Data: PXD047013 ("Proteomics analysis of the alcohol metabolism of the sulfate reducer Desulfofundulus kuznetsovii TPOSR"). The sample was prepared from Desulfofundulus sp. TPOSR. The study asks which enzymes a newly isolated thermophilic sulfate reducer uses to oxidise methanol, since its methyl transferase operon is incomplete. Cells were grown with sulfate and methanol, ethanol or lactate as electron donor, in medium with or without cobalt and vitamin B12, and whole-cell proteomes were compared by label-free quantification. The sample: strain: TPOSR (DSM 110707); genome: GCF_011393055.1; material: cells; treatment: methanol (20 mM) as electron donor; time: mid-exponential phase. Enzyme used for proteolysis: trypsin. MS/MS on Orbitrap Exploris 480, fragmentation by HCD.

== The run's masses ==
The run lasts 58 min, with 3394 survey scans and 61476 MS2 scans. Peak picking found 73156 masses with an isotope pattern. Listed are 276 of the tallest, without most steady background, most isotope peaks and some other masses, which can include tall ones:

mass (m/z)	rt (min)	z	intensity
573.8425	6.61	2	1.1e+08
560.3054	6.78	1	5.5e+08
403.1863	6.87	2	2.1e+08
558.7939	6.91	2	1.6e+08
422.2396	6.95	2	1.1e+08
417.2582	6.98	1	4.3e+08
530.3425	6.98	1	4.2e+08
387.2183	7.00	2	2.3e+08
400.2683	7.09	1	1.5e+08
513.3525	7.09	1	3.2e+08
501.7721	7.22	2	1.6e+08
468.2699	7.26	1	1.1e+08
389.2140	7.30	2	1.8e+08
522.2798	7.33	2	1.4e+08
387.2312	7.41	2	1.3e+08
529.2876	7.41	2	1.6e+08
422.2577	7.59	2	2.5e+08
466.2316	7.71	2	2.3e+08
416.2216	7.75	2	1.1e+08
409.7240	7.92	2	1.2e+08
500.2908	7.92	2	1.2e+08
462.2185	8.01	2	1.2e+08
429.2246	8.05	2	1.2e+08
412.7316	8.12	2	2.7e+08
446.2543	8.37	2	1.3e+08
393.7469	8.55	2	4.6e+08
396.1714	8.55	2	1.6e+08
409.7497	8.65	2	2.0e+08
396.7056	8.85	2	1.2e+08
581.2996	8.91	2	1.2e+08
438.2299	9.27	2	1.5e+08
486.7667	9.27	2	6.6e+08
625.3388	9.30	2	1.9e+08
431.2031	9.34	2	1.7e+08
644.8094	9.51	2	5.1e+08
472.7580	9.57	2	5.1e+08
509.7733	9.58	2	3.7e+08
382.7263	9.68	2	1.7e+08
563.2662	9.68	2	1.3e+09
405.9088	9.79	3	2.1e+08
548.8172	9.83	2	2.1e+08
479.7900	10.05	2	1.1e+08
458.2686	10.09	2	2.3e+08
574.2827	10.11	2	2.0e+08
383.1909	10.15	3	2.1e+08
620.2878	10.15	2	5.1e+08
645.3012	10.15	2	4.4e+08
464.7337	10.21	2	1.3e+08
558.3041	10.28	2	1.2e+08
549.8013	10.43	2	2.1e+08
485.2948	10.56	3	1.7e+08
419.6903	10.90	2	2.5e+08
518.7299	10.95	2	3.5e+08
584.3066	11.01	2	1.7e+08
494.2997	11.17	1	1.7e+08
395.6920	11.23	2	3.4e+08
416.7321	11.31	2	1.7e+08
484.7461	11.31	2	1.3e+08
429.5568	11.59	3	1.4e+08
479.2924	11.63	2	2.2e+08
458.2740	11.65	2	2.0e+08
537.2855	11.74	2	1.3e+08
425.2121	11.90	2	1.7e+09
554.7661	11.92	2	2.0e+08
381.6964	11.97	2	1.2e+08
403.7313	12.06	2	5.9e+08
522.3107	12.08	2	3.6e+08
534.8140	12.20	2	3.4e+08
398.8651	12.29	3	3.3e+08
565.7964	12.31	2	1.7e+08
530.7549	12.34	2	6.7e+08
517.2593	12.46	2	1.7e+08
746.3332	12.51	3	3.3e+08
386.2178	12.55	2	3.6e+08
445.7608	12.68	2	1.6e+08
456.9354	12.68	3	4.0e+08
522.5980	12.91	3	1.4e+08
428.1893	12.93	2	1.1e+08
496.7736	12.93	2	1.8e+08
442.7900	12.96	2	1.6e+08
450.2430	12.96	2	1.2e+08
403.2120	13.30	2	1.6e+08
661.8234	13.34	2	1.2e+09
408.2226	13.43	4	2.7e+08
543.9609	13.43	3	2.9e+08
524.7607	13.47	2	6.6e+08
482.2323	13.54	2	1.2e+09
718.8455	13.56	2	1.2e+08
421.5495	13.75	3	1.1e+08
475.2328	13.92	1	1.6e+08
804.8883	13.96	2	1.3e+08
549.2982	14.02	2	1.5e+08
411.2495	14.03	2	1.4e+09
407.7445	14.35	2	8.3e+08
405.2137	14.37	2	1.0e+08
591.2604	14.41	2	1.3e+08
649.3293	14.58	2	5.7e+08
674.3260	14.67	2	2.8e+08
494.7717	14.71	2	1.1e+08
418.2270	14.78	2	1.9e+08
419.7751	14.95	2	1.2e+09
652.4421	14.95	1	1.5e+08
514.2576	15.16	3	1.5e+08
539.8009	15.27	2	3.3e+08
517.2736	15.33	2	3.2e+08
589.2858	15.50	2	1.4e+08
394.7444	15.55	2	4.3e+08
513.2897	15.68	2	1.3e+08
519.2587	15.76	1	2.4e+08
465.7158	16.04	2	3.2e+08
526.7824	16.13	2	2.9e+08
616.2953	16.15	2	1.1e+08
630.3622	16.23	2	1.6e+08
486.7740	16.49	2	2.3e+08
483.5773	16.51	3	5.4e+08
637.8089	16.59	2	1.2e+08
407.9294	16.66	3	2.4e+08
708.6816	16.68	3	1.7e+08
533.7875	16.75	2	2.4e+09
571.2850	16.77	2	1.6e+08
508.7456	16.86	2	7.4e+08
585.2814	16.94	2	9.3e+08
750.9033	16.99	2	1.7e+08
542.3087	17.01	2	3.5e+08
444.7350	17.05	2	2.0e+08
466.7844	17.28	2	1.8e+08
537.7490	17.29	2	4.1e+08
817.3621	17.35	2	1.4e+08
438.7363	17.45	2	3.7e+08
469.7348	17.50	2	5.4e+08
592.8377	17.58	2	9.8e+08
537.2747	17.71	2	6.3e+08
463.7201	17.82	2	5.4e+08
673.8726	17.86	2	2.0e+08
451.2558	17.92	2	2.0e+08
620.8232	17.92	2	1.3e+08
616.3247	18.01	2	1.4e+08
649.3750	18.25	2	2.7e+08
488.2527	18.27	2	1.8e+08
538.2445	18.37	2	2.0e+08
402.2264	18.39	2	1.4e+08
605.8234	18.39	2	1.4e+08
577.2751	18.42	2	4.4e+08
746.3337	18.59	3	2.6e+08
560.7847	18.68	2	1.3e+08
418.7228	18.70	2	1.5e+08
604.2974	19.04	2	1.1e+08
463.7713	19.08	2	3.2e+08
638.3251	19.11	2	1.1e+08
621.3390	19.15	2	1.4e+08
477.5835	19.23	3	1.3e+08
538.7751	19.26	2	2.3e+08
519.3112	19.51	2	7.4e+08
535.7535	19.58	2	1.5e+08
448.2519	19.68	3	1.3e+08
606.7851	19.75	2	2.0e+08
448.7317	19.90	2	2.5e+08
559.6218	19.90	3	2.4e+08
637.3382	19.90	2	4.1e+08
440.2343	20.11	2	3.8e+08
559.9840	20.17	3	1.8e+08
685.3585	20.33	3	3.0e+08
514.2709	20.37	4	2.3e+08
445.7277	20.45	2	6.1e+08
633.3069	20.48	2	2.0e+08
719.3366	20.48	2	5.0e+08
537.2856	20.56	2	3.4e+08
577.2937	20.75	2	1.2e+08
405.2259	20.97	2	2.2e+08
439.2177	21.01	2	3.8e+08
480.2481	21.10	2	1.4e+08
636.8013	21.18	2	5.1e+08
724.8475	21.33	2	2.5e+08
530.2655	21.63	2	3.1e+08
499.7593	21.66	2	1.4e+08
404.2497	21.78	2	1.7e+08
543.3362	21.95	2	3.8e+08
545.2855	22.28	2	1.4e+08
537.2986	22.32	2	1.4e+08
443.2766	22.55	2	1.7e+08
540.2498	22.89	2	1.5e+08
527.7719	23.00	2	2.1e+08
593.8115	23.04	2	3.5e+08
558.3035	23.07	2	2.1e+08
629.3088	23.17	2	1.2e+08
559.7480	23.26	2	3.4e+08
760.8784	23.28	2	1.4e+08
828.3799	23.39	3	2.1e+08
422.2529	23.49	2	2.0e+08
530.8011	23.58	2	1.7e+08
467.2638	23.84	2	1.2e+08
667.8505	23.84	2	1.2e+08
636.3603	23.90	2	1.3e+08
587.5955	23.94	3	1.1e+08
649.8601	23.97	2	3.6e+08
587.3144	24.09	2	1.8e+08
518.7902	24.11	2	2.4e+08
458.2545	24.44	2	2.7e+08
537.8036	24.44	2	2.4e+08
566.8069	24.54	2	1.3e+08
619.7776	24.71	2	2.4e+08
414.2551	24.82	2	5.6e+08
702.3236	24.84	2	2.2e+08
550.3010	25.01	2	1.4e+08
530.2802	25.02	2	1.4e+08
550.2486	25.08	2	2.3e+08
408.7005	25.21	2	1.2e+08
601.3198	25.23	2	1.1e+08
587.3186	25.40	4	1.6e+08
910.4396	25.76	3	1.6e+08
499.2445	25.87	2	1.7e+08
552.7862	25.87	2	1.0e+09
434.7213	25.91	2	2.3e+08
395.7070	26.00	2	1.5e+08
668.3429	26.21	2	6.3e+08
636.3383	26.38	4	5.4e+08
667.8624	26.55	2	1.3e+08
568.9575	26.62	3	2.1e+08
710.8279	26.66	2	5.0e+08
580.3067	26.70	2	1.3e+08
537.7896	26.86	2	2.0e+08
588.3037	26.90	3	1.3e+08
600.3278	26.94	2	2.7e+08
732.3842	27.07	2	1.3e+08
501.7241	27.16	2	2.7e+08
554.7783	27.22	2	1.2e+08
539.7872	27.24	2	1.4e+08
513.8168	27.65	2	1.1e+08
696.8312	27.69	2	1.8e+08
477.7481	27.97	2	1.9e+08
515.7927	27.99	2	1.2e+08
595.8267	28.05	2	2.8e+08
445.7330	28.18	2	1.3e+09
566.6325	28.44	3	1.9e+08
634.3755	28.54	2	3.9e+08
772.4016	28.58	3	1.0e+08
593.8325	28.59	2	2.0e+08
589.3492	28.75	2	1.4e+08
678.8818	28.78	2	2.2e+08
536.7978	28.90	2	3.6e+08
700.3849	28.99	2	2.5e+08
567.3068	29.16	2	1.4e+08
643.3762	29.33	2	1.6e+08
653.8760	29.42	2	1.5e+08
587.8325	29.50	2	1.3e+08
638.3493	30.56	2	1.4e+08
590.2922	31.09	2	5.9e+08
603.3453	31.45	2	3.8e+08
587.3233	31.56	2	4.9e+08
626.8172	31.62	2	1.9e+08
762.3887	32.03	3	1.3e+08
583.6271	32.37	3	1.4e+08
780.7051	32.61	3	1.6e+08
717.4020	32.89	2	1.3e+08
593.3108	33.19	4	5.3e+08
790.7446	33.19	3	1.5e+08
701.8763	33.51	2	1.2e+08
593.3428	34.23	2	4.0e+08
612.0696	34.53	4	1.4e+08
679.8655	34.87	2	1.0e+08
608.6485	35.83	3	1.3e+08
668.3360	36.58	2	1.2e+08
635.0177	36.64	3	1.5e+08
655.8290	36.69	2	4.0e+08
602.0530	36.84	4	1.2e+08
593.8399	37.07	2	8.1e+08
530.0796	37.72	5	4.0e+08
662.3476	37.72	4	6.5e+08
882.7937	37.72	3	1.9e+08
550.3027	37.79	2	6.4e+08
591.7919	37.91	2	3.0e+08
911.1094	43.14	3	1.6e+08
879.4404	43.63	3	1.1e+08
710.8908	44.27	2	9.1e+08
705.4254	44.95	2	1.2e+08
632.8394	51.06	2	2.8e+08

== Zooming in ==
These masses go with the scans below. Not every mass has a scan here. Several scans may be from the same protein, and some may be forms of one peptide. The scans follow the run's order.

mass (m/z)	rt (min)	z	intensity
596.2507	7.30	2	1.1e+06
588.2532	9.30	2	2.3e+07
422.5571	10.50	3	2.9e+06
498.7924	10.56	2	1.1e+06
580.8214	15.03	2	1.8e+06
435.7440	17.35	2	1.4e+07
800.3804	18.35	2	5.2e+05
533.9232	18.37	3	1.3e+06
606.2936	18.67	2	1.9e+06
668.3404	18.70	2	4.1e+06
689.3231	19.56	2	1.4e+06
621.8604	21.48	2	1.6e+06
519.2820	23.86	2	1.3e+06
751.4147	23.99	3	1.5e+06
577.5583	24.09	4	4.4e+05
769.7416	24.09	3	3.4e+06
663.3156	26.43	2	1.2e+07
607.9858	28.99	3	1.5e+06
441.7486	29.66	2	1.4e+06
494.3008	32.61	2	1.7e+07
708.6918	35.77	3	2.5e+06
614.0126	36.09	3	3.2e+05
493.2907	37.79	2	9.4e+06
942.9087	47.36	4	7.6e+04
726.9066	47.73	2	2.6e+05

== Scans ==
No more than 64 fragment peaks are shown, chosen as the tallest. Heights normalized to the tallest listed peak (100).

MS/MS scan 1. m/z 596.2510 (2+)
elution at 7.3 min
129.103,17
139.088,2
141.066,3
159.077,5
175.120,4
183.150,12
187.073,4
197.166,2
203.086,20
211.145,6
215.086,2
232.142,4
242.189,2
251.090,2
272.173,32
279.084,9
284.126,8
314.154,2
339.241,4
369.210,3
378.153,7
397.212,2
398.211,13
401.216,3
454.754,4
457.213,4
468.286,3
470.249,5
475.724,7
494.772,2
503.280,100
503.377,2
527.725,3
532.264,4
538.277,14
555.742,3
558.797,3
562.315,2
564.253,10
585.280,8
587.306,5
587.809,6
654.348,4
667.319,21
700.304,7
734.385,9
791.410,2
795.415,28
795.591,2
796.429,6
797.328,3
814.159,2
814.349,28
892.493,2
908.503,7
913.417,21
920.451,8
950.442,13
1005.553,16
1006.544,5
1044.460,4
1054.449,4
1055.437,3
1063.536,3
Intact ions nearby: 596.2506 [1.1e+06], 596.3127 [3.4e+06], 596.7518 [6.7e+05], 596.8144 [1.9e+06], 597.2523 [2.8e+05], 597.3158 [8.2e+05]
Possible identities:
* M[+15.9949]MVNDDTHGR | 90%
* MM[+15.9949]VNDDTHGR | 5%
Protein: NADH-quinone oxidoreductase subunit E (SAMN02745219_03255, A0A1M6LVU2, Desulfofundulus thermosubterraneus)
Fragment ions, assuming the first: y7 = 814.349, y8 = 913.417, p-CH4SO++ = 564.253, b2 = 279.084, y5 = 585.280, b3 = 378.153, y6 = 700.304, y4 = 470.249, y8++ = 457.213, y1 = 175.120, y2 = 232.142, y9 = 1044.460, y7-NH3 = 797.328, a2 = 251.090, b3-CH4SO = 314.154, b2-CH4SO = 215.086

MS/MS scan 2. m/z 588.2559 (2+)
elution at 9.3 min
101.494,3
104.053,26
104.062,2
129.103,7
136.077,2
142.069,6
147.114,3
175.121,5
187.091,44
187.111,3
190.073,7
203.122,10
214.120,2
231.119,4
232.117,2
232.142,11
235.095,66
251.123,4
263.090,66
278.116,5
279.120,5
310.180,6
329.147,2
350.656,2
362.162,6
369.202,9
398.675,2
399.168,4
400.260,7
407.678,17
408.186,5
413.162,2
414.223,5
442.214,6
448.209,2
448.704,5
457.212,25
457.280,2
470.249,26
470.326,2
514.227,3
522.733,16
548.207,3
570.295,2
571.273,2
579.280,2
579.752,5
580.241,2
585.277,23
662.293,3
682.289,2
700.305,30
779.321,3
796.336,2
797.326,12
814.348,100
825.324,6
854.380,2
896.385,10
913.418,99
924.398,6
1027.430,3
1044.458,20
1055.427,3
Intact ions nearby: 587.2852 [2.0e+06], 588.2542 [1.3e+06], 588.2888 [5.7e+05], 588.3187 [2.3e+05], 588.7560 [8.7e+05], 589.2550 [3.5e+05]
Compared with scan 1, the neutral mass is about 15.99 Da lighter. The peaks in common include scan 1's y2, y4, y5, y6, y7, y8, y8++ and y9. Moved by the same mass: that scan's b2 to 263.090, b3 to 362.162.
Possible identities:
* MMVNDDTHGR | 99%
Protein: NADH-quinone oxidoreductase subunit E (SAMN02745219_03255, A0A1M6LVU2, Desulfofundulus thermosubterraneus)
Fragment ions: y7 = 814.348, y8 = 913.418, b2 = 263.090, a2 = 235.095, y6 = 700.305, M immonium = 104.053, y4 = 470.249, y8++ = 457.212, y5 = 585.277, y9 = 1044.458, y7++ = 407.678, y9++ = 522.733, y7-NH3 = 797.326, y2 = 232.142, int(MV-CO) = 203.122, y8-NH3 = 896.385, y3 = 369.202, b3 = 362.162, y1 = 175.121, int(MV) = 231.119, y7-NH3++ = 399.168, y9-NH3 = 1027.430, int(VN) = 214.120, y8-H2O++ = 448.209, y7-H2O++ = 398.675, y6++ = 350.656, y6-H2O = 682.289, int(VND) = 329.147, y7-H2O = 796.336

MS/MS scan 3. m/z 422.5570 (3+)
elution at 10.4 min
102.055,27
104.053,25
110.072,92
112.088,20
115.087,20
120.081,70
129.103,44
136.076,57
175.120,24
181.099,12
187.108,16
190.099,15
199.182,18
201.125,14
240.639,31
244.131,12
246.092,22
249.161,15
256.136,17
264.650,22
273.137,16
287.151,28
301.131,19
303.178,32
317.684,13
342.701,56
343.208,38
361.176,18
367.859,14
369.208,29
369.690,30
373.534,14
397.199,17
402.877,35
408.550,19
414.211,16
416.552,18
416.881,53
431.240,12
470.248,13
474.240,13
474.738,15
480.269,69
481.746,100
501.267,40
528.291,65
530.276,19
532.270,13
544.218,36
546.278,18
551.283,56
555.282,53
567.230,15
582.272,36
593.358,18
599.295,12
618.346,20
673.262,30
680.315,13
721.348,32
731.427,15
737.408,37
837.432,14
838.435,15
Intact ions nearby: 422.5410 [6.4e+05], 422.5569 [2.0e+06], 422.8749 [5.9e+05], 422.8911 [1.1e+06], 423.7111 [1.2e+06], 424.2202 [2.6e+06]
Possible identities:
* FRYDRPQAGR | 99%
Protein: Histidine--tRNA ligase (hisS, A0A1M6IEE6, Desulfofundulus thermosubterraneus)
Fragment ions: y8++ = 481.746, F immonium = 120.081, y5 = 528.291, Y immonium = 136.076, y9-NH3++ = 551.283, y6++ = 342.701, p-NH3+++ = 416.881, b4 = 582.272, b5-NH3 = 721.348, y3 = 303.178, b5++ = 369.690, b2-NH3 = 287.151, y1 = 175.120, y5++ = 264.650, R-NH3 immonium = 112.088, b9++ = 546.278, p-H2O+++ = 416.552, b5-NH3++ = 361.176, y5-NH3++ = 256.136, y4-NH3 = 414.211, y9+++ = 373.534, y4 = 431.240

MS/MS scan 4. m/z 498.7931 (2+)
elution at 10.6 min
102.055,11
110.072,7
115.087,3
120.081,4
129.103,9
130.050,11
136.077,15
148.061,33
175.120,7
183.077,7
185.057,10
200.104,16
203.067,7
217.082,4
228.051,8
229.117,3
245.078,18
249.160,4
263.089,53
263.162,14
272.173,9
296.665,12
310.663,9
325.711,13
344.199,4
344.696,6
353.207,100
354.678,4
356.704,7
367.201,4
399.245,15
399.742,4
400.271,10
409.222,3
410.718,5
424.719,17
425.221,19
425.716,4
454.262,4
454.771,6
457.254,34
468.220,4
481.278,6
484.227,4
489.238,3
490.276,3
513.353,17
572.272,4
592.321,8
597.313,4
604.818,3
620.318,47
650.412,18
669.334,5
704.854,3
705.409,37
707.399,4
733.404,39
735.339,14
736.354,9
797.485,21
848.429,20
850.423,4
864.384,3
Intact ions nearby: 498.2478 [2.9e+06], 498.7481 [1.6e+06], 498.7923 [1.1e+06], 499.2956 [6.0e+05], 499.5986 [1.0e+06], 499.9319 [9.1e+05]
Possible identities:
* AQFHLKPR | 99%
Protein: NADH-quinone oxidoreductase subunit E (SAMN02745219_03255, A0A1M6LVU2, Desulfofundulus thermosubterraneus)
Fragment ions: y6 = 797.485, y5 = 650.412, y4 = 513.353, b2 = 200.104, y6++ = 399.245, y5++ = 325.711, y3 = 400.271, y2 = 272.173, y1 = 175.120, H immonium = 110.072, b2-NH3 = 183.077, F immonium = 120.081, b4 = 484.227, b5 = 597.313, b6-H2O = 707.399, p-NH3++ = 490.276

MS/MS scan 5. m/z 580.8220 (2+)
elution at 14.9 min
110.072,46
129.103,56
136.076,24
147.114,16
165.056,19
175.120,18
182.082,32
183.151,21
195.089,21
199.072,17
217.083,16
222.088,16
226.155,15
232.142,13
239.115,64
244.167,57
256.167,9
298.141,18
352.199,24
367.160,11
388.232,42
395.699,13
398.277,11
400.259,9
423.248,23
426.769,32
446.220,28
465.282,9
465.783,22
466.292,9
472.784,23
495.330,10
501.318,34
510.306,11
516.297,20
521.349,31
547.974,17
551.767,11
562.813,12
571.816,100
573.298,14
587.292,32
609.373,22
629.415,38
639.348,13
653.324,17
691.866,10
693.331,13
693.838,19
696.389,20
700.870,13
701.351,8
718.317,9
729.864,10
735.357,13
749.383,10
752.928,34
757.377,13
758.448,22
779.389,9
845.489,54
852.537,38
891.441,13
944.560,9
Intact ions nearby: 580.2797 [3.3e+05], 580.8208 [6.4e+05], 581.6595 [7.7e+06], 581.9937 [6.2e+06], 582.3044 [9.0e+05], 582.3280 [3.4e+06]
Possible identities:
* ESVSEKLGVGR | 99%
Protein: NADH-quinone oxidoreductase subunit E (SAMN02745219_03255, A0A1M6LVU2, Desulfofundulus thermosubterraneus)
Fragment ions: p-H2O++ = 571.816, y8 = 845.489, y4 = 388.232, y6 = 629.415, y5 = 501.318, y9++ = 472.784, y8++ = 423.248, y10++ = 516.297, y1 = 175.120, b3-H2O = 298.141, b2-H2O = 199.072, b2 = 217.083, y2 = 232.142, int(KLGV) = 398.277, y9 = 944.560

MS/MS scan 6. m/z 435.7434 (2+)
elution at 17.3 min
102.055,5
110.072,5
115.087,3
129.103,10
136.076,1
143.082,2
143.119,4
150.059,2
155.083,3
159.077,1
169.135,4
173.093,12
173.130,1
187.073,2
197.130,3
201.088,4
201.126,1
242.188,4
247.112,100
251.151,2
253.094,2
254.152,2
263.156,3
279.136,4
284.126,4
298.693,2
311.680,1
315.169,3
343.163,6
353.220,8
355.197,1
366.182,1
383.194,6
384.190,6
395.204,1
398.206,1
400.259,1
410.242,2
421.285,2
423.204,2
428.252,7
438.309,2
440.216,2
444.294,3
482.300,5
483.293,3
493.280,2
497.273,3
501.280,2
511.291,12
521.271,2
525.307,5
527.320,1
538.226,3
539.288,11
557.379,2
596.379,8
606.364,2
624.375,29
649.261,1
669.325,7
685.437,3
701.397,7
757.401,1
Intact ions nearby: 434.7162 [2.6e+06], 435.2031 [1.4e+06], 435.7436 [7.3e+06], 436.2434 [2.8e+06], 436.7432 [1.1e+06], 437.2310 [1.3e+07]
Possible identities:
* IKGEPVPM | 99%
Protein: a variant or close relative of Septum site-determining protein MinD (SAMN02745219_01489, A0A1M6FJB3, Desulfofundulus thermosubterraneus)
Fragment ions: y2 = 247.112, b6 = 624.375, a6 = 596.379, b4 = 428.252, int(GEPV) = 383.194, E immonium = 102.055, b5 = 525.307, int(PV-CO) = 169.135, b2 = 242.188, int(GEP) = 284.126, int(PV) = 197.130, int(KGE) = 315.169, b5++ = 263.156, b4-H2O = 410.242, int(GE) = 187.073, b6-H2O = 606.364, b5-H2O++ = 254.152, y1 = 150.059, a4 = 400.259, int(GE-CO) = 159.077, y7 = 757.401

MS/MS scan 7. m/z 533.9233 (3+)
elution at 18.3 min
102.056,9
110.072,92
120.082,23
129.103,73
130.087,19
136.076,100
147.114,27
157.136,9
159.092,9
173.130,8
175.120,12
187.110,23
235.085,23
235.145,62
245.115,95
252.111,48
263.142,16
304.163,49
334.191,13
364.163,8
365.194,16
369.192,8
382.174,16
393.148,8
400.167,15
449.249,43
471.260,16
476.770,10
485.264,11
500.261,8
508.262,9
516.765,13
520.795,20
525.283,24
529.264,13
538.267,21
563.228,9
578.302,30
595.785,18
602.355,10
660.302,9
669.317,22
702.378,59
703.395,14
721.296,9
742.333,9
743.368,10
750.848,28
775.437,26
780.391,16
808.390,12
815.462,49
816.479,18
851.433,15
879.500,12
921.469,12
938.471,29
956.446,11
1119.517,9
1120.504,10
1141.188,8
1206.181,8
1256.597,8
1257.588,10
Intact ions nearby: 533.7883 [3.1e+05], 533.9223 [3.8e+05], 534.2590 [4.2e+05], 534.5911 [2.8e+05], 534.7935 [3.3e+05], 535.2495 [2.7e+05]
Possible identities:
* VYFDHSATTPVHPE | 99%
Protein: Cysteine desulfurase IscS (iscS, A0A1M6IDC8, Desulfofundulus thermosubterraneus)
Fragment ions: Y immonium = 136.076, y2 = 245.115, H immonium = 110.072, a2 = 235.145, y5 = 578.302, y9 = 938.471, y13++ = 750.848, F immonium = 120.082, y12++ = 669.317, y10++ = 538.267, y11++ = 595.785, b2 = 263.142, y7 = 780.391, y3 = 382.174, y8 = 851.433, int(FDH) = 400.167, int(PVH) = 334.191, y10-H2O++ = 529.264, y12-H2O++ = 660.302, b10 = 1119.517, int(YFDH) = 563.228, E immonium = 102.056, y3-H2O = 364.163

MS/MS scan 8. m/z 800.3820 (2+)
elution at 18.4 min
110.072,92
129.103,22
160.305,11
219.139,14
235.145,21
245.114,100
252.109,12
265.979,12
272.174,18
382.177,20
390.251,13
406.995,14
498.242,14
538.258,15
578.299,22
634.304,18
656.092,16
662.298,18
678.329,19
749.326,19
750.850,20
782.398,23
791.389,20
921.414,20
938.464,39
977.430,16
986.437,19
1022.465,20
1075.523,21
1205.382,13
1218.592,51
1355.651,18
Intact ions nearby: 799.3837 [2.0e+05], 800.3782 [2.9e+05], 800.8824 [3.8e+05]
The same neutral mass as scan 7, at another charge and at about the same time. Shared peaks include that scan's y2, y3, y5, y9, y10++ and y13++.
Possible identities:
* VYFDHSATTPVHPE | 99%
Protein: Cysteine desulfurase IscS (iscS, A0A1M6IDC8, Desulfofundulus thermosubterraneus)
Fragment ions: y2 = 245.114, H immonium = 110.072, b11 = 1218.592, y9 = 938.464, y5 = 578.299, y10 = 1075.523, a2 = 235.145, y13++ = 750.850, y3 = 382.177, p-H2O++ = 791.389, b8 = 921.414, b9 = 1022.465, b12++ = 678.329, b6 = 749.326, a5 = 634.304, b12 = 1355.651, b5 = 662.298, y10++ = 538.258

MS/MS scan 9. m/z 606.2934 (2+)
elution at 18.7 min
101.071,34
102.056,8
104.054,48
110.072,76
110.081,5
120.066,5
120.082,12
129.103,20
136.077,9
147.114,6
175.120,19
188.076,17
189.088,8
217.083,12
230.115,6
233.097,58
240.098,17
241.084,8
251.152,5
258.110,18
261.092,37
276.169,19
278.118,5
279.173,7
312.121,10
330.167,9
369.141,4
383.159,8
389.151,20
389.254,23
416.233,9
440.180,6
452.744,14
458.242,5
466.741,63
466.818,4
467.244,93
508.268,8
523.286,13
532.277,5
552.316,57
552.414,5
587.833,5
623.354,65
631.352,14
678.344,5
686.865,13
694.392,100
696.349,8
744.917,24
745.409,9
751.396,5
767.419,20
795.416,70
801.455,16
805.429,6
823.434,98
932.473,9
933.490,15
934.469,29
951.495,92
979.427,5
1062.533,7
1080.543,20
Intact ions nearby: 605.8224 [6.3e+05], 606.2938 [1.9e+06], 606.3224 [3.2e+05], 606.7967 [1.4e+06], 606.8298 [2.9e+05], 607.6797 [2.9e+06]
Possible identities:
* MEQEAAYLTR | 99%
Protein: Cysteine desulfurase IscS (iscS, A0A1M6IDC8, Desulfofundulus thermosubterraneus)
Fragment ions: y6 = 694.392, y7 = 823.434, y8-H2O++ = 467.244, y8 = 951.495, y5 = 623.354, a2 = 233.097, y4 = 552.316, M immonium = 104.054, b2 = 261.092, Q immonium = 101.071, y8-NH3 = 934.469, y3 = 389.254, y9 = 1080.543, b3 = 389.151, y2 = 276.169, y1 = 175.120, int(EQ) = 258.110, int(EQ-H2O) = 240.098, y8-H2O = 933.490, Y immonium = 136.077, E immonium = 102.056, y9-H2O = 1062.533, int(EQ-CO) = 230.115, y7-H2O = 805.429

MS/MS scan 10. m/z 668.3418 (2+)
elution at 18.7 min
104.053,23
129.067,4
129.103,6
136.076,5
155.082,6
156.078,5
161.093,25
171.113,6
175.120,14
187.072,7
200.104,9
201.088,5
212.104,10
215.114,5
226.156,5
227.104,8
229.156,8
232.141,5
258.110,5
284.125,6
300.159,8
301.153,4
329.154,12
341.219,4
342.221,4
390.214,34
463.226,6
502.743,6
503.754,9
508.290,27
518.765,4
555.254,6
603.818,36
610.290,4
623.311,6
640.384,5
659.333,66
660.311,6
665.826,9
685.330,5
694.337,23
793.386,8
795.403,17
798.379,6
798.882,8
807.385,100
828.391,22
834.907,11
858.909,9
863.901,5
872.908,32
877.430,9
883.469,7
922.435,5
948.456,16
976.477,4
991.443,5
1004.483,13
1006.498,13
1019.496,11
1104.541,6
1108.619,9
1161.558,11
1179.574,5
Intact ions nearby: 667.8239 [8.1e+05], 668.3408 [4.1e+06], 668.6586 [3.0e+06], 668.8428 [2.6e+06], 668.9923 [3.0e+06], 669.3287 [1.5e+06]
Possible identities:
* EGLAADRDYLGR | 99%
Protein: Histidine--tRNA ligase (hisS, A0A1M6IEE6, Desulfofundulus thermosubterraneus)
Fragment ions: p-H2O++ = 659.333, y11++ = 603.818, y6++ = 390.214, y4 = 508.290, b8 = 828.391, y8-NH3 = 948.456, y1 = 175.120, b11 = 1161.558, y9-NH3 = 1019.496, b3 = 300.159, b2 = 187.072, b10 = 1104.541, y2-NH3 = 215.114, Y immonium = 136.076, y2 = 232.141, b9 = 991.443, int(AAD) = 258.110, y9++ = 518.765

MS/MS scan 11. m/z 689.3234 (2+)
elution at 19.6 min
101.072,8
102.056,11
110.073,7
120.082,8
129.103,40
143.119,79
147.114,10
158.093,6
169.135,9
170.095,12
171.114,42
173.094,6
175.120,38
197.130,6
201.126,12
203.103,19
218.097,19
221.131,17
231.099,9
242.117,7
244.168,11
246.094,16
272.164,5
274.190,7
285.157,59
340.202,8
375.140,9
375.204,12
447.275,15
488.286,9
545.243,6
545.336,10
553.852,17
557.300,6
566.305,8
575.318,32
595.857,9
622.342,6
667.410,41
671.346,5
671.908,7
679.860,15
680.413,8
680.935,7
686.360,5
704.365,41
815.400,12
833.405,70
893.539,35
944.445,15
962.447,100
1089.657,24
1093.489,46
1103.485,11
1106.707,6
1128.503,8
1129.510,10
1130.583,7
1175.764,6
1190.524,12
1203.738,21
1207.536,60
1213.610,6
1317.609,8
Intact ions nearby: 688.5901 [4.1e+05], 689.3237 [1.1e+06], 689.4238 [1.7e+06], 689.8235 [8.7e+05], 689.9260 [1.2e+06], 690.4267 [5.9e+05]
Possible identities:
* AVNMEEESLRAE | 99%
Protein: Putative heme d1 biosynthesis radical SAM protein NirJ2 (SAMN02745219_03071, A0A1M6L7A9, Desulfofundulus thermosubterraneus)
Fragment ions: y8 = 962.447, a2 = 143.119, y7 = 833.405, y10 = 1207.536, b3 = 285.157, y9 = 1093.489, b2 = 171.114, y6 = 704.365, y5 = 575.318, int(NM-CO) = 218.097, int(NM) = 246.094, y8-H2O = 944.445, y3 = 375.204, y7-H2O = 815.400, int(SL) = 201.126, E immonium = 102.056, y4 = 488.286, b5 = 545.243

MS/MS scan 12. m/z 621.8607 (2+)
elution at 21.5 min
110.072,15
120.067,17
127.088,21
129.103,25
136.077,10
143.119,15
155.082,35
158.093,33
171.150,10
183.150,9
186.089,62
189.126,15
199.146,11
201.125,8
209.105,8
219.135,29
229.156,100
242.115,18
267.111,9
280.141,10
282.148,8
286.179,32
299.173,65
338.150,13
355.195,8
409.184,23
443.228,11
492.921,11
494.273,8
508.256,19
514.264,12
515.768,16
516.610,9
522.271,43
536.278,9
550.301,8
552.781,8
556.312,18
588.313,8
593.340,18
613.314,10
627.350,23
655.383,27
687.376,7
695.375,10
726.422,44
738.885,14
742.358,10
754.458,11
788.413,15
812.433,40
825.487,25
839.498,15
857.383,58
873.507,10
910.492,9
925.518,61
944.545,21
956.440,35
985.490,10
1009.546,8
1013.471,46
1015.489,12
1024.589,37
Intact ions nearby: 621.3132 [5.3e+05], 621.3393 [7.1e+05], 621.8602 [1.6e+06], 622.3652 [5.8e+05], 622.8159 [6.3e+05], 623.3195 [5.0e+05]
Possible identities:
* NAIAGADKAIVVT | 99%
Protein: Septum site-determining protein MinD (SAMN02745219_01489, A0A1M6FJB3, Desulfofundulus thermosubterraneus)
Fragment ions: b3 = 299.173, b2 = 186.089, b10 = 925.518, b9 = 812.433, b11 = 1024.589, a2 = 158.093, y2 = 219.135, y10 = 944.545, y1 = 120.067, y9 = 873.507, b3-NH3 = 282.148, y2-H2O = 201.125

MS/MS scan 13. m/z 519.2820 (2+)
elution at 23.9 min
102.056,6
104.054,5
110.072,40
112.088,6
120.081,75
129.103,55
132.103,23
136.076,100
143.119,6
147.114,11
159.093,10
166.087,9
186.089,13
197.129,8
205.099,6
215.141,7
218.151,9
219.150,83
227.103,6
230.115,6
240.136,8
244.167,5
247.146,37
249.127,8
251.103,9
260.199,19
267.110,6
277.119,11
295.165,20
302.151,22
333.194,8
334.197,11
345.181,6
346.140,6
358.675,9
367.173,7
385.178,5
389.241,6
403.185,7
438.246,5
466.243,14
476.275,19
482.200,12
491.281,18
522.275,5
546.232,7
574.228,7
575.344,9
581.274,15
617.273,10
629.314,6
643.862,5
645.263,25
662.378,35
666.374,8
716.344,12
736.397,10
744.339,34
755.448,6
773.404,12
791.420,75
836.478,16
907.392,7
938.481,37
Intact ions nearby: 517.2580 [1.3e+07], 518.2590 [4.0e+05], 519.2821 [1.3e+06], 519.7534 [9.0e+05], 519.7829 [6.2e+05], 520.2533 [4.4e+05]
Possible identities:
* VFESVSEKL | 99%
Protein: NADH-quinone oxidoreductase subunit E (SAMN02745219_03255, A0A1M6LVU2, Desulfofundulus thermosubterraneus)
Fragment ions: a2 = 219.150, F immonium = 120.081, y7 = 791.420, b2 = 247.146, y8 = 938.481, y6 = 662.378, y1 = 132.103, y2 = 260.199, y4 = 476.275, y7-H2O = 773.404, y5 = 575.344, int(ESVS) = 403.185, y3 = 389.241, int(SEK) = 345.181, E immonium = 102.056

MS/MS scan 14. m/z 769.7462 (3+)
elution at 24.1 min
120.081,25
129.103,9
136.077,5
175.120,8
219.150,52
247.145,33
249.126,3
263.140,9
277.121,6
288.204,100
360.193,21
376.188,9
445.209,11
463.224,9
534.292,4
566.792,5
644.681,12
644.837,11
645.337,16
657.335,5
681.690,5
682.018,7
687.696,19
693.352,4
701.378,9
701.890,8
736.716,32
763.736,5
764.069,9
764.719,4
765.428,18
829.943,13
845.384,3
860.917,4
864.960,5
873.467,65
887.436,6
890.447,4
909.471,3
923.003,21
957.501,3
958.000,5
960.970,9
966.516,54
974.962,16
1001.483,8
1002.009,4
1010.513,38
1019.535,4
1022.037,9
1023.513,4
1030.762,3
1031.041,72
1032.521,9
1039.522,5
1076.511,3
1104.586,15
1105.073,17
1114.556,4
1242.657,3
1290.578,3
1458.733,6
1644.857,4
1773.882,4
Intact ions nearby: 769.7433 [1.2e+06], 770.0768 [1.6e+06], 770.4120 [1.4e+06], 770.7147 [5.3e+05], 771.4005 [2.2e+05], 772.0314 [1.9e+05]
Possible identities:
* VFESVSEKLGVGRNETTADLR | 90%
Protein: NADH-quinone oxidoreductase subunit E (SAMN02745219_03255, A0A1M6LVU2, Desulfofundulus thermosubterraneus)
Fragment ions: y2 = 288.204, y19++ = 1031.041, y16++ = 873.467, y18++ = 966.516, a2 = 219.150, b19++ = 1010.513, b2 = 247.145, y20+++ = 736.716, F immonium = 120.081, y17++ = 923.003, y19+++ = 687.696, y14++ = 765.428, y12++ M+1 = 645.337, y20++ = 1104.586, y15++ = 829.943, y18+++ = 644.681, b4-H2O = 445.209, y12++ = 644.837, p-NH3+++ = 764.069, b4 = 463.224, y13++ = 701.378, b3 = 376.188, y19-H2O++ = 1022.037, y1 = 175.120, int(FE) = 277.121, y18-NH3++ = 958.000, y16-NH3++ = 864.960, p-H2O+++ = 763.736, y10++ = 566.792, b9 = 1019.535, y10-H2O = 1114.556, y18-H2O++ = 957.501, int(FE-CO) = 249.126

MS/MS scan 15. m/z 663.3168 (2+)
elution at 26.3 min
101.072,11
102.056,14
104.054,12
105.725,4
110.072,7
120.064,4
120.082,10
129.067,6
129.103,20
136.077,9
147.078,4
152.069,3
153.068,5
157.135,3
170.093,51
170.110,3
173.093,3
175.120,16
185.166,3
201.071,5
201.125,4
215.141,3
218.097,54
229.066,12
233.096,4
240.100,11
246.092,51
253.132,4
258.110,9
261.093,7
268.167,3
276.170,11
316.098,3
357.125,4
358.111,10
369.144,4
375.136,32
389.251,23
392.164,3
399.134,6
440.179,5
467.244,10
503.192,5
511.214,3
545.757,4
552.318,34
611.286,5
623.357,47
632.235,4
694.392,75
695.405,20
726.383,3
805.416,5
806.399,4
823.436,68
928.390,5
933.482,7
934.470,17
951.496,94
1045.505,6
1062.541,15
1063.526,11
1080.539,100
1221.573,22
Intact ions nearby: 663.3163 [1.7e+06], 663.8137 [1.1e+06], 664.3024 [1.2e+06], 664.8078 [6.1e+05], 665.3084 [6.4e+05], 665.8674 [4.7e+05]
Against scan 9, this peptide measures about 114.05 Da heavier. The peaks in common include scan 9's y2, y3, y4, y5, y6, y7, y8 and y9. Shifted by that mass: scan 9's b2 to 375.136 (b3 here), b3 to 503.192 (b4 here).
Possible identities:
* NMEQEAAYLTR | 99%
Protein: Cysteine desulfurase IscS (iscS, A0A1M6IDC8, Desulfofundulus thermosubterraneus)
Fragment ions: y9 = 1080.539, y8 = 951.496, y6 = 694.392, y7 = 823.436, a2 = 218.097, b2 = 246.092, y5 = 623.357, y4 = 552.318, b3 = 375.136, y3 = 389.251, y8-NH3 = 934.470, y1 = 175.120, E immonium = 102.056, b2-NH3 = 229.066, M immonium = 104.054, int(EQ-H2O) = 240.100, y2 = 276.170, Q immonium = 101.072, y8-H2O++ = 467.244, b3-NH3 = 358.111, Y immonium = 136.077, int(EQ) = 258.110, y8-H2O = 933.482, int(ME) = 261.093, b4 = 503.192, b5 = 632.235, b3-H2O = 357.125, int(ME-CO) = 233.096, int(LT) = 215.141

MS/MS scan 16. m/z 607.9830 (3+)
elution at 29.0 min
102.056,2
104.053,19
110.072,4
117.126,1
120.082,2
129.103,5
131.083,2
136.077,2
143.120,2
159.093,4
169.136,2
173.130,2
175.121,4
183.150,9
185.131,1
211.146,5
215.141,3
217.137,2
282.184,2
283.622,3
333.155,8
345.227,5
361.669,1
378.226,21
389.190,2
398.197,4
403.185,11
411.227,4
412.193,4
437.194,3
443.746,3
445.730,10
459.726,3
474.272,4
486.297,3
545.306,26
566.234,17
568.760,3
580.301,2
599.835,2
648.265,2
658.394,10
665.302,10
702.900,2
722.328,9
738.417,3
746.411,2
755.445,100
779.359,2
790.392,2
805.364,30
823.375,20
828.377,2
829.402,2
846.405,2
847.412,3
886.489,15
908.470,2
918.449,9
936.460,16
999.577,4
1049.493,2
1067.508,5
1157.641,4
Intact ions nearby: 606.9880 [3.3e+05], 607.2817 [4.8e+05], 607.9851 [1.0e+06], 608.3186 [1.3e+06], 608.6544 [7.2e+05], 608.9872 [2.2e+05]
Possible identities:
* HANNEVGTIMPIAEIGR | 99%
Protein: Cysteine desulfurase IscS (iscS, A0A1M6IDC8, Desulfofundulus thermosubterraneus)
Fragment ions: y7 = 755.445, b8-H2O = 805.364, y5 = 545.306, y7++ = 378.226, b8 = 823.375, M immonium = 104.053, b5 = 566.234, b9 = 936.460, y8 = 886.489, b8-H2O++ = 403.185, y6 = 658.394, b6 = 665.302, b7 = 722.328, b9-H2O = 918.449, int(PI-CO) = 183.150, b6++ = 333.155, b10 = 1067.508, int(PI) = 211.146, y3 = 345.227, int(PIAE) = 411.227, y9 = 999.577, y4 = 474.272, y11 = 1157.641, b8++ = 412.193, y1 = 175.121, H immonium = 110.072, y7-NH3 = 738.417, int(TI) = 215.141, b5++ = 283.622, y8++ = 443.746, b9-H2O++ = 459.726, b4 = 437.194, a9 = 908.470, E immonium = 102.056, b10-H2O = 1049.493, int(PIA) = 282.184, int(IA) = 185.131, b7++ = 361.669

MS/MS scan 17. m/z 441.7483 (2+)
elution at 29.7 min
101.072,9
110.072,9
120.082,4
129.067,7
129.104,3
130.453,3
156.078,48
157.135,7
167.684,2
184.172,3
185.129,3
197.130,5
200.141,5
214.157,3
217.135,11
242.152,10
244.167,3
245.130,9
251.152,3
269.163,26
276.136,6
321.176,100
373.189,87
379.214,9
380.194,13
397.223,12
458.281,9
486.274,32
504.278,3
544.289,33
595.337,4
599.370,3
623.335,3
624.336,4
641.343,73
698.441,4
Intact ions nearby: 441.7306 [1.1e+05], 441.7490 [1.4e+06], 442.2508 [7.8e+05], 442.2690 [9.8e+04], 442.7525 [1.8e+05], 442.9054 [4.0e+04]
Possible identities:
* AGLPFQIH | 99%
Protein: Putative heme d1 biosynthesis radical SAM protein NirJ2 (SAMN02745219_03071, A0A1M6L7A9, Desulfofundulus thermosubterraneus)
Fragment ions: y5++ = 321.176, int(PFQ) = 373.189, y5 = 641.343, y1 = 156.078, y4 = 544.289, b5 = 486.274, y2 = 269.163, y3-NH3 = 380.194, y3 = 397.223, int(PF-CO) = 217.135, b3 = 242.152, a5 = 458.281, a2 = 101.072, int(PF) = 245.130, H immonium = 110.072, y3-H2O = 379.214, b2 = 129.067, int(FQ) = 276.136, F immonium = 120.082, a3 = 214.157, y2-H2O = 251.152

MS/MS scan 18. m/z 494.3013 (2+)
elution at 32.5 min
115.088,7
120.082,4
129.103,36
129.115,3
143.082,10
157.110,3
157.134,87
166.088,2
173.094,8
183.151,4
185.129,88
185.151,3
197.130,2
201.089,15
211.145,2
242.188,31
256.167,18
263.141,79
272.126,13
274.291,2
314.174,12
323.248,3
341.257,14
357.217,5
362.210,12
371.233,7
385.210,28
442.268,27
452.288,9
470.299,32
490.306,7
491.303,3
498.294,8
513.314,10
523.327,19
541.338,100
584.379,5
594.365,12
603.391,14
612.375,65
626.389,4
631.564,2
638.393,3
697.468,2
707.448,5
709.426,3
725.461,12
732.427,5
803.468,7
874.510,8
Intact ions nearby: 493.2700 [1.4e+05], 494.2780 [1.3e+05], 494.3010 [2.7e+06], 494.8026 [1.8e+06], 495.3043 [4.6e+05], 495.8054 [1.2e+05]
Possible identities:
* IAAELKVPF | 99%
Protein: NADH-quinone oxidoreductase subunit E (SAMN02745219_03255, A0A1M6LVU2, Desulfofundulus thermosubterraneus)
Fragment ions: b2 = 185.129, a2 = 157.134, y2 = 263.141, a5 = 470.299, int(LK) = 242.188, b4 = 385.210, int(AELK) = 442.268, b3 = 256.167, int(AE) = 201.089, int(LKV) = 341.257, y5 = 603.391, int(AAE) = 272.126, b7 = 725.461, y3 = 362.210, int(AEL) = 314.174, int(AA) = 143.082, y8 = 874.510, b5 = 498.294, int(AE-CO) = 173.094, y7 = 803.468, y4 = 490.306, int(ELK) = 371.233, int(AA-CO) = 115.088, y6 = 732.427, a4 = 357.217, b7-H2O = 707.448, b6 = 626.389, F immonium = 120.082, int(VP) = 197.130, a7 = 697.468, y1 = 166.088

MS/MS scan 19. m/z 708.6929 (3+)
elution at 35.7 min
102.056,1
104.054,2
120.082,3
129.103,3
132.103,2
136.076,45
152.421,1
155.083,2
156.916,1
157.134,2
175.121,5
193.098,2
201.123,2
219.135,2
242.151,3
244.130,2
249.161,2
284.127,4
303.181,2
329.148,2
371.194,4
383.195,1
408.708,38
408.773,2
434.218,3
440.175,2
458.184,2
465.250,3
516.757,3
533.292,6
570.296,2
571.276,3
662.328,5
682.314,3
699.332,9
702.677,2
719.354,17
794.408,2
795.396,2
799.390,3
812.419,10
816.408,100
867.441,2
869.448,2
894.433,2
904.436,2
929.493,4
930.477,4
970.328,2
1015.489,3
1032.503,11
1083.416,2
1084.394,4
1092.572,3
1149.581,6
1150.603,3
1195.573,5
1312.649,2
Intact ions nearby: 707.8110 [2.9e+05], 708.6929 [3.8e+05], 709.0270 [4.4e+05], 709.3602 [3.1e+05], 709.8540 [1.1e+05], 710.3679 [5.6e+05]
Possible identities:
* LQEAQEIYGYLPGEVMQR | 99%
Protein: NADH-quinone oxidoreductase subunit E (SAMN02745219_03255, A0A1M6LVU2, Desulfofundulus thermosubterraneus)
Fragment ions: y7 = 816.408, Y immonium = 136.076, y7++ = 408.708, y6 = 719.354, b9 = 1032.503, b7 = 812.419, b6 = 699.332, y4 = 533.292, y10 = 1149.581, b10 = 1195.573, y5 = 662.328, y1 = 175.121, b3 = 371.194, int(PGE) = 284.127, y8 = 929.493, b9-NH3 = 1015.489, b6-NH3 = 682.314, y7-NH3 = 799.390, b2 = 242.151, y8++ = 465.250, y3 = 434.218, y9 = 1092.572, y11 = 1312.649, int(PG) = 155.083, M immonium = 104.054, b7-H2O = 794.408, b7-NH3 = 795.396, y2 = 303.181, b5 = 570.296, int(QEA) = 329.148, p-H2O+++ = 702.677, int(PGEV) = 383.195, E immonium = 102.056

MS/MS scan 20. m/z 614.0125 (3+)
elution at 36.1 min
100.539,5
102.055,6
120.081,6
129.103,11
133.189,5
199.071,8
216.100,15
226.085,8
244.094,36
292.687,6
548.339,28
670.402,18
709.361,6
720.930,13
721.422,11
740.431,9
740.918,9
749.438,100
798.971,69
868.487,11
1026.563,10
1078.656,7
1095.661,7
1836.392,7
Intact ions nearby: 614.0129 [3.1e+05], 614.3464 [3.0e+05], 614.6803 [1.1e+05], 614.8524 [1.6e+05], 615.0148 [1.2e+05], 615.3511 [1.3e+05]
Possible identities:
* NEVGTIMPIAEIGRLAR | 90%
Protein: Cysteine desulfurase IscS (iscS, A0A1M6IDC8, Desulfofundulus thermosubterraneus)
Fragment ions: y14++ = 749.438, y15++ = 798.971, b2 = 244.094, y10++ = 548.339, y12++ = 670.402, a2 = 216.100, y13++ = 720.930, y14-NH3++ = 740.918, y14-H2O++ = 740.431, b2-H2O = 226.085, y10 = 1095.661, E immonium = 102.055

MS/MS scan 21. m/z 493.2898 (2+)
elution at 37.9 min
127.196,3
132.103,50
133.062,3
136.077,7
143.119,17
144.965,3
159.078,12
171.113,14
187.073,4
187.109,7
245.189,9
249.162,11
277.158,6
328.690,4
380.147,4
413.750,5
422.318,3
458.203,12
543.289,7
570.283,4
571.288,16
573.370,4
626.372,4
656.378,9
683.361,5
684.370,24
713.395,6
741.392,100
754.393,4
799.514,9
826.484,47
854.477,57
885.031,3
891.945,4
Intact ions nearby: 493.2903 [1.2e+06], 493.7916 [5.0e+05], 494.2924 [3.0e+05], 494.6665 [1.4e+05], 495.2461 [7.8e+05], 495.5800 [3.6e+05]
Possible identities:
* DADRIIGLL | 99%
Protein: Septum site-determining protein MinD (SAMN02745219_01489, A0A1M6FJB3, Desulfofundulus thermosubterraneus)
Fragment ions: b7 = 741.392, b8 = 854.477, y1 = 132.103, a8 = 826.484, b6 = 684.370, int(IG-CO) = 143.119, b5 = 571.288, int(IG) = 171.113, b4 = 458.203, a2 = 159.078, a6 = 656.378, y2 = 245.189, y7 = 799.514, a5 = 543.289, a7 = 713.395, b2 = 187.073

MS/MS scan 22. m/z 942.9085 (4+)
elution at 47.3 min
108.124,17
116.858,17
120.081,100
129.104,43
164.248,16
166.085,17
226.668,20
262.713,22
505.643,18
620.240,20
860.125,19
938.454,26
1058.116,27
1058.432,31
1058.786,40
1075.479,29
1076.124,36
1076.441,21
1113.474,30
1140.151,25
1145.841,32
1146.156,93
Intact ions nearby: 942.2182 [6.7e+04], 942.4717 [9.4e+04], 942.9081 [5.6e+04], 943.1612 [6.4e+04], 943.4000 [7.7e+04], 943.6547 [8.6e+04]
Possible identities: not identified

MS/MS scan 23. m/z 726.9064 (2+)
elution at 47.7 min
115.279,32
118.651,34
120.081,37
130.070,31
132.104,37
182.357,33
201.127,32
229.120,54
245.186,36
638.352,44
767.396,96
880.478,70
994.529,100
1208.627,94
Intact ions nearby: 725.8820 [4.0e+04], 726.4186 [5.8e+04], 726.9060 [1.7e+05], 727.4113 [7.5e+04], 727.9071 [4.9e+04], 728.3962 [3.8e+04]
Possible identities:
* IPVNVDELNVDLL | 98%
Protein: Cysteine desulfurase IscS (iscS, A0A1M6IDC8, Desulfofundulus thermosubterraneus)
Fragment ions: b9 = 994.529, b7 = 767.396, b11 = 1208.627, b8 = 880.478, int(DL) = 229.120, b6 = 638.352, y1 = 132.104, y2 = 245.186

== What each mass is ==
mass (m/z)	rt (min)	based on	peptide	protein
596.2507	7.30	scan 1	M[+15.9949]MVNDDTHGR (site uncertain)	NADH-quinone oxidoreductase subunit E (A0A1M6LVU2)
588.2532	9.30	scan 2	MMVNDDTHGR	NADH-quinone oxidoreductase subunit E (A0A1M6LVU2)
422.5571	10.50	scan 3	FRYDRPQAGR	hisS
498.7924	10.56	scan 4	AQFHLKPR	NADH-quinone oxidoreductase subunit E (A0A1M6LVU2)
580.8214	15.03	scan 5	ESVSEKLGVGR	NADH-quinone oxidoreductase subunit E (A0A1M6LVU2)
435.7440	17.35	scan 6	IKGEPVPM	a variant or close relative of Septum site-determining protein MinD (A0A1M6FJB3)
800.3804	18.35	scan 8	VYFDHSATTPVHPE	iscS
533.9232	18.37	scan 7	VYFDHSATTPVHPE	iscS
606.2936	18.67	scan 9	MEQEAAYLTR	iscS
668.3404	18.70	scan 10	EGLAADRDYLGR	hisS
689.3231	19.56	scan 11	AVNMEEESLRAE	Putative heme d1 biosynthesis radical SAM protein NirJ2 (A0A1M6L7A9)
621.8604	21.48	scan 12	NAIAGADKAIVVT	Septum site-determining protein MinD (A0A1M6FJB3)
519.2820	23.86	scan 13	VFESVSEKL	NADH-quinone oxidoreductase subunit E (A0A1M6LVU2)
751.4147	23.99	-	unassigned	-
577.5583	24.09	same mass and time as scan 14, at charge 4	VFESVSEKLGVGRNETTADLR	NADH-quinone oxidoreductase subunit E (A0A1M6LVU2)
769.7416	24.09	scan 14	VFESVSEKLGVGRNETTADLR	NADH-quinone oxidoreductase subunit E (A0A1M6LVU2)
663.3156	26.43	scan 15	NMEQEAAYLTR	iscS
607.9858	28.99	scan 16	HANNEVGTIMPIAEIGR	iscS
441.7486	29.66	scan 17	AGLPFQIH	Putative heme d1 biosynthesis radical SAM protein NirJ2 (A0A1M6L7A9)
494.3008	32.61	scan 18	IAAELKVPF	NADH-quinone oxidoreductase subunit E (A0A1M6LVU2)
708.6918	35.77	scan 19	LQEAQEIYGYLPGEVMQR	NADH-quinone oxidoreductase subunit E (A0A1M6LVU2)
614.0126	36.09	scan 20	NEVGTIMPIAEIGRLAR	iscS
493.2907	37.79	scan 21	DADRIIGLL	Septum site-determining protein MinD (A0A1M6FJB3)
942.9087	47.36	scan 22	unassigned	-
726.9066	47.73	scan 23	IPVNVDELNVDLL	iscS

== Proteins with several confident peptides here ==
- Scans 1, 2, 4, 5, 13, 14, 18 and 19: 7 peptides of NADH-quinone oxidoreductase subunit E (SAMN02745219_03255, A0A1M6LVU2, Desulfofundulus thermosubterraneus). These scans cover residues 35-61, 72-79, 100-120 and 138-147 of its 161 residues.
- Scans 3 and 10: 2 peptides of Histidine--tRNA ligase (hisS, A0A1M6IEE6, Desulfofundulus thermosubterraneus). These scans cover residues 111-120 and 352-363 of its 424 residues.
- Scans 6, 12 and 21: 3 peptides of Septum site-determining protein MinD (SAMN02745219_01489, A0A1M6FJB3, Desulfofundulus thermosubterraneus) or of its close relatives.
- Scans 7, 8, 9, 15, 16, 20 and 23: 6 peptides of Cysteine desulfurase IscS (iscS, A0A1M6IDC8, Desulfofundulus thermosubterraneus). These scans cover residues 5-18, 149-168, 185-197 and 258-268 of its 408 residues.
- Scans 11 and 17: 2 peptides of Putative heme d1 biosynthesis radical SAM protein NirJ2 (SAMN02745219_03071, A0A1M6L7A9, Desulfofundulus thermosubterraneus). These scans cover residues 137-144 and 181-192 of its 333 residues.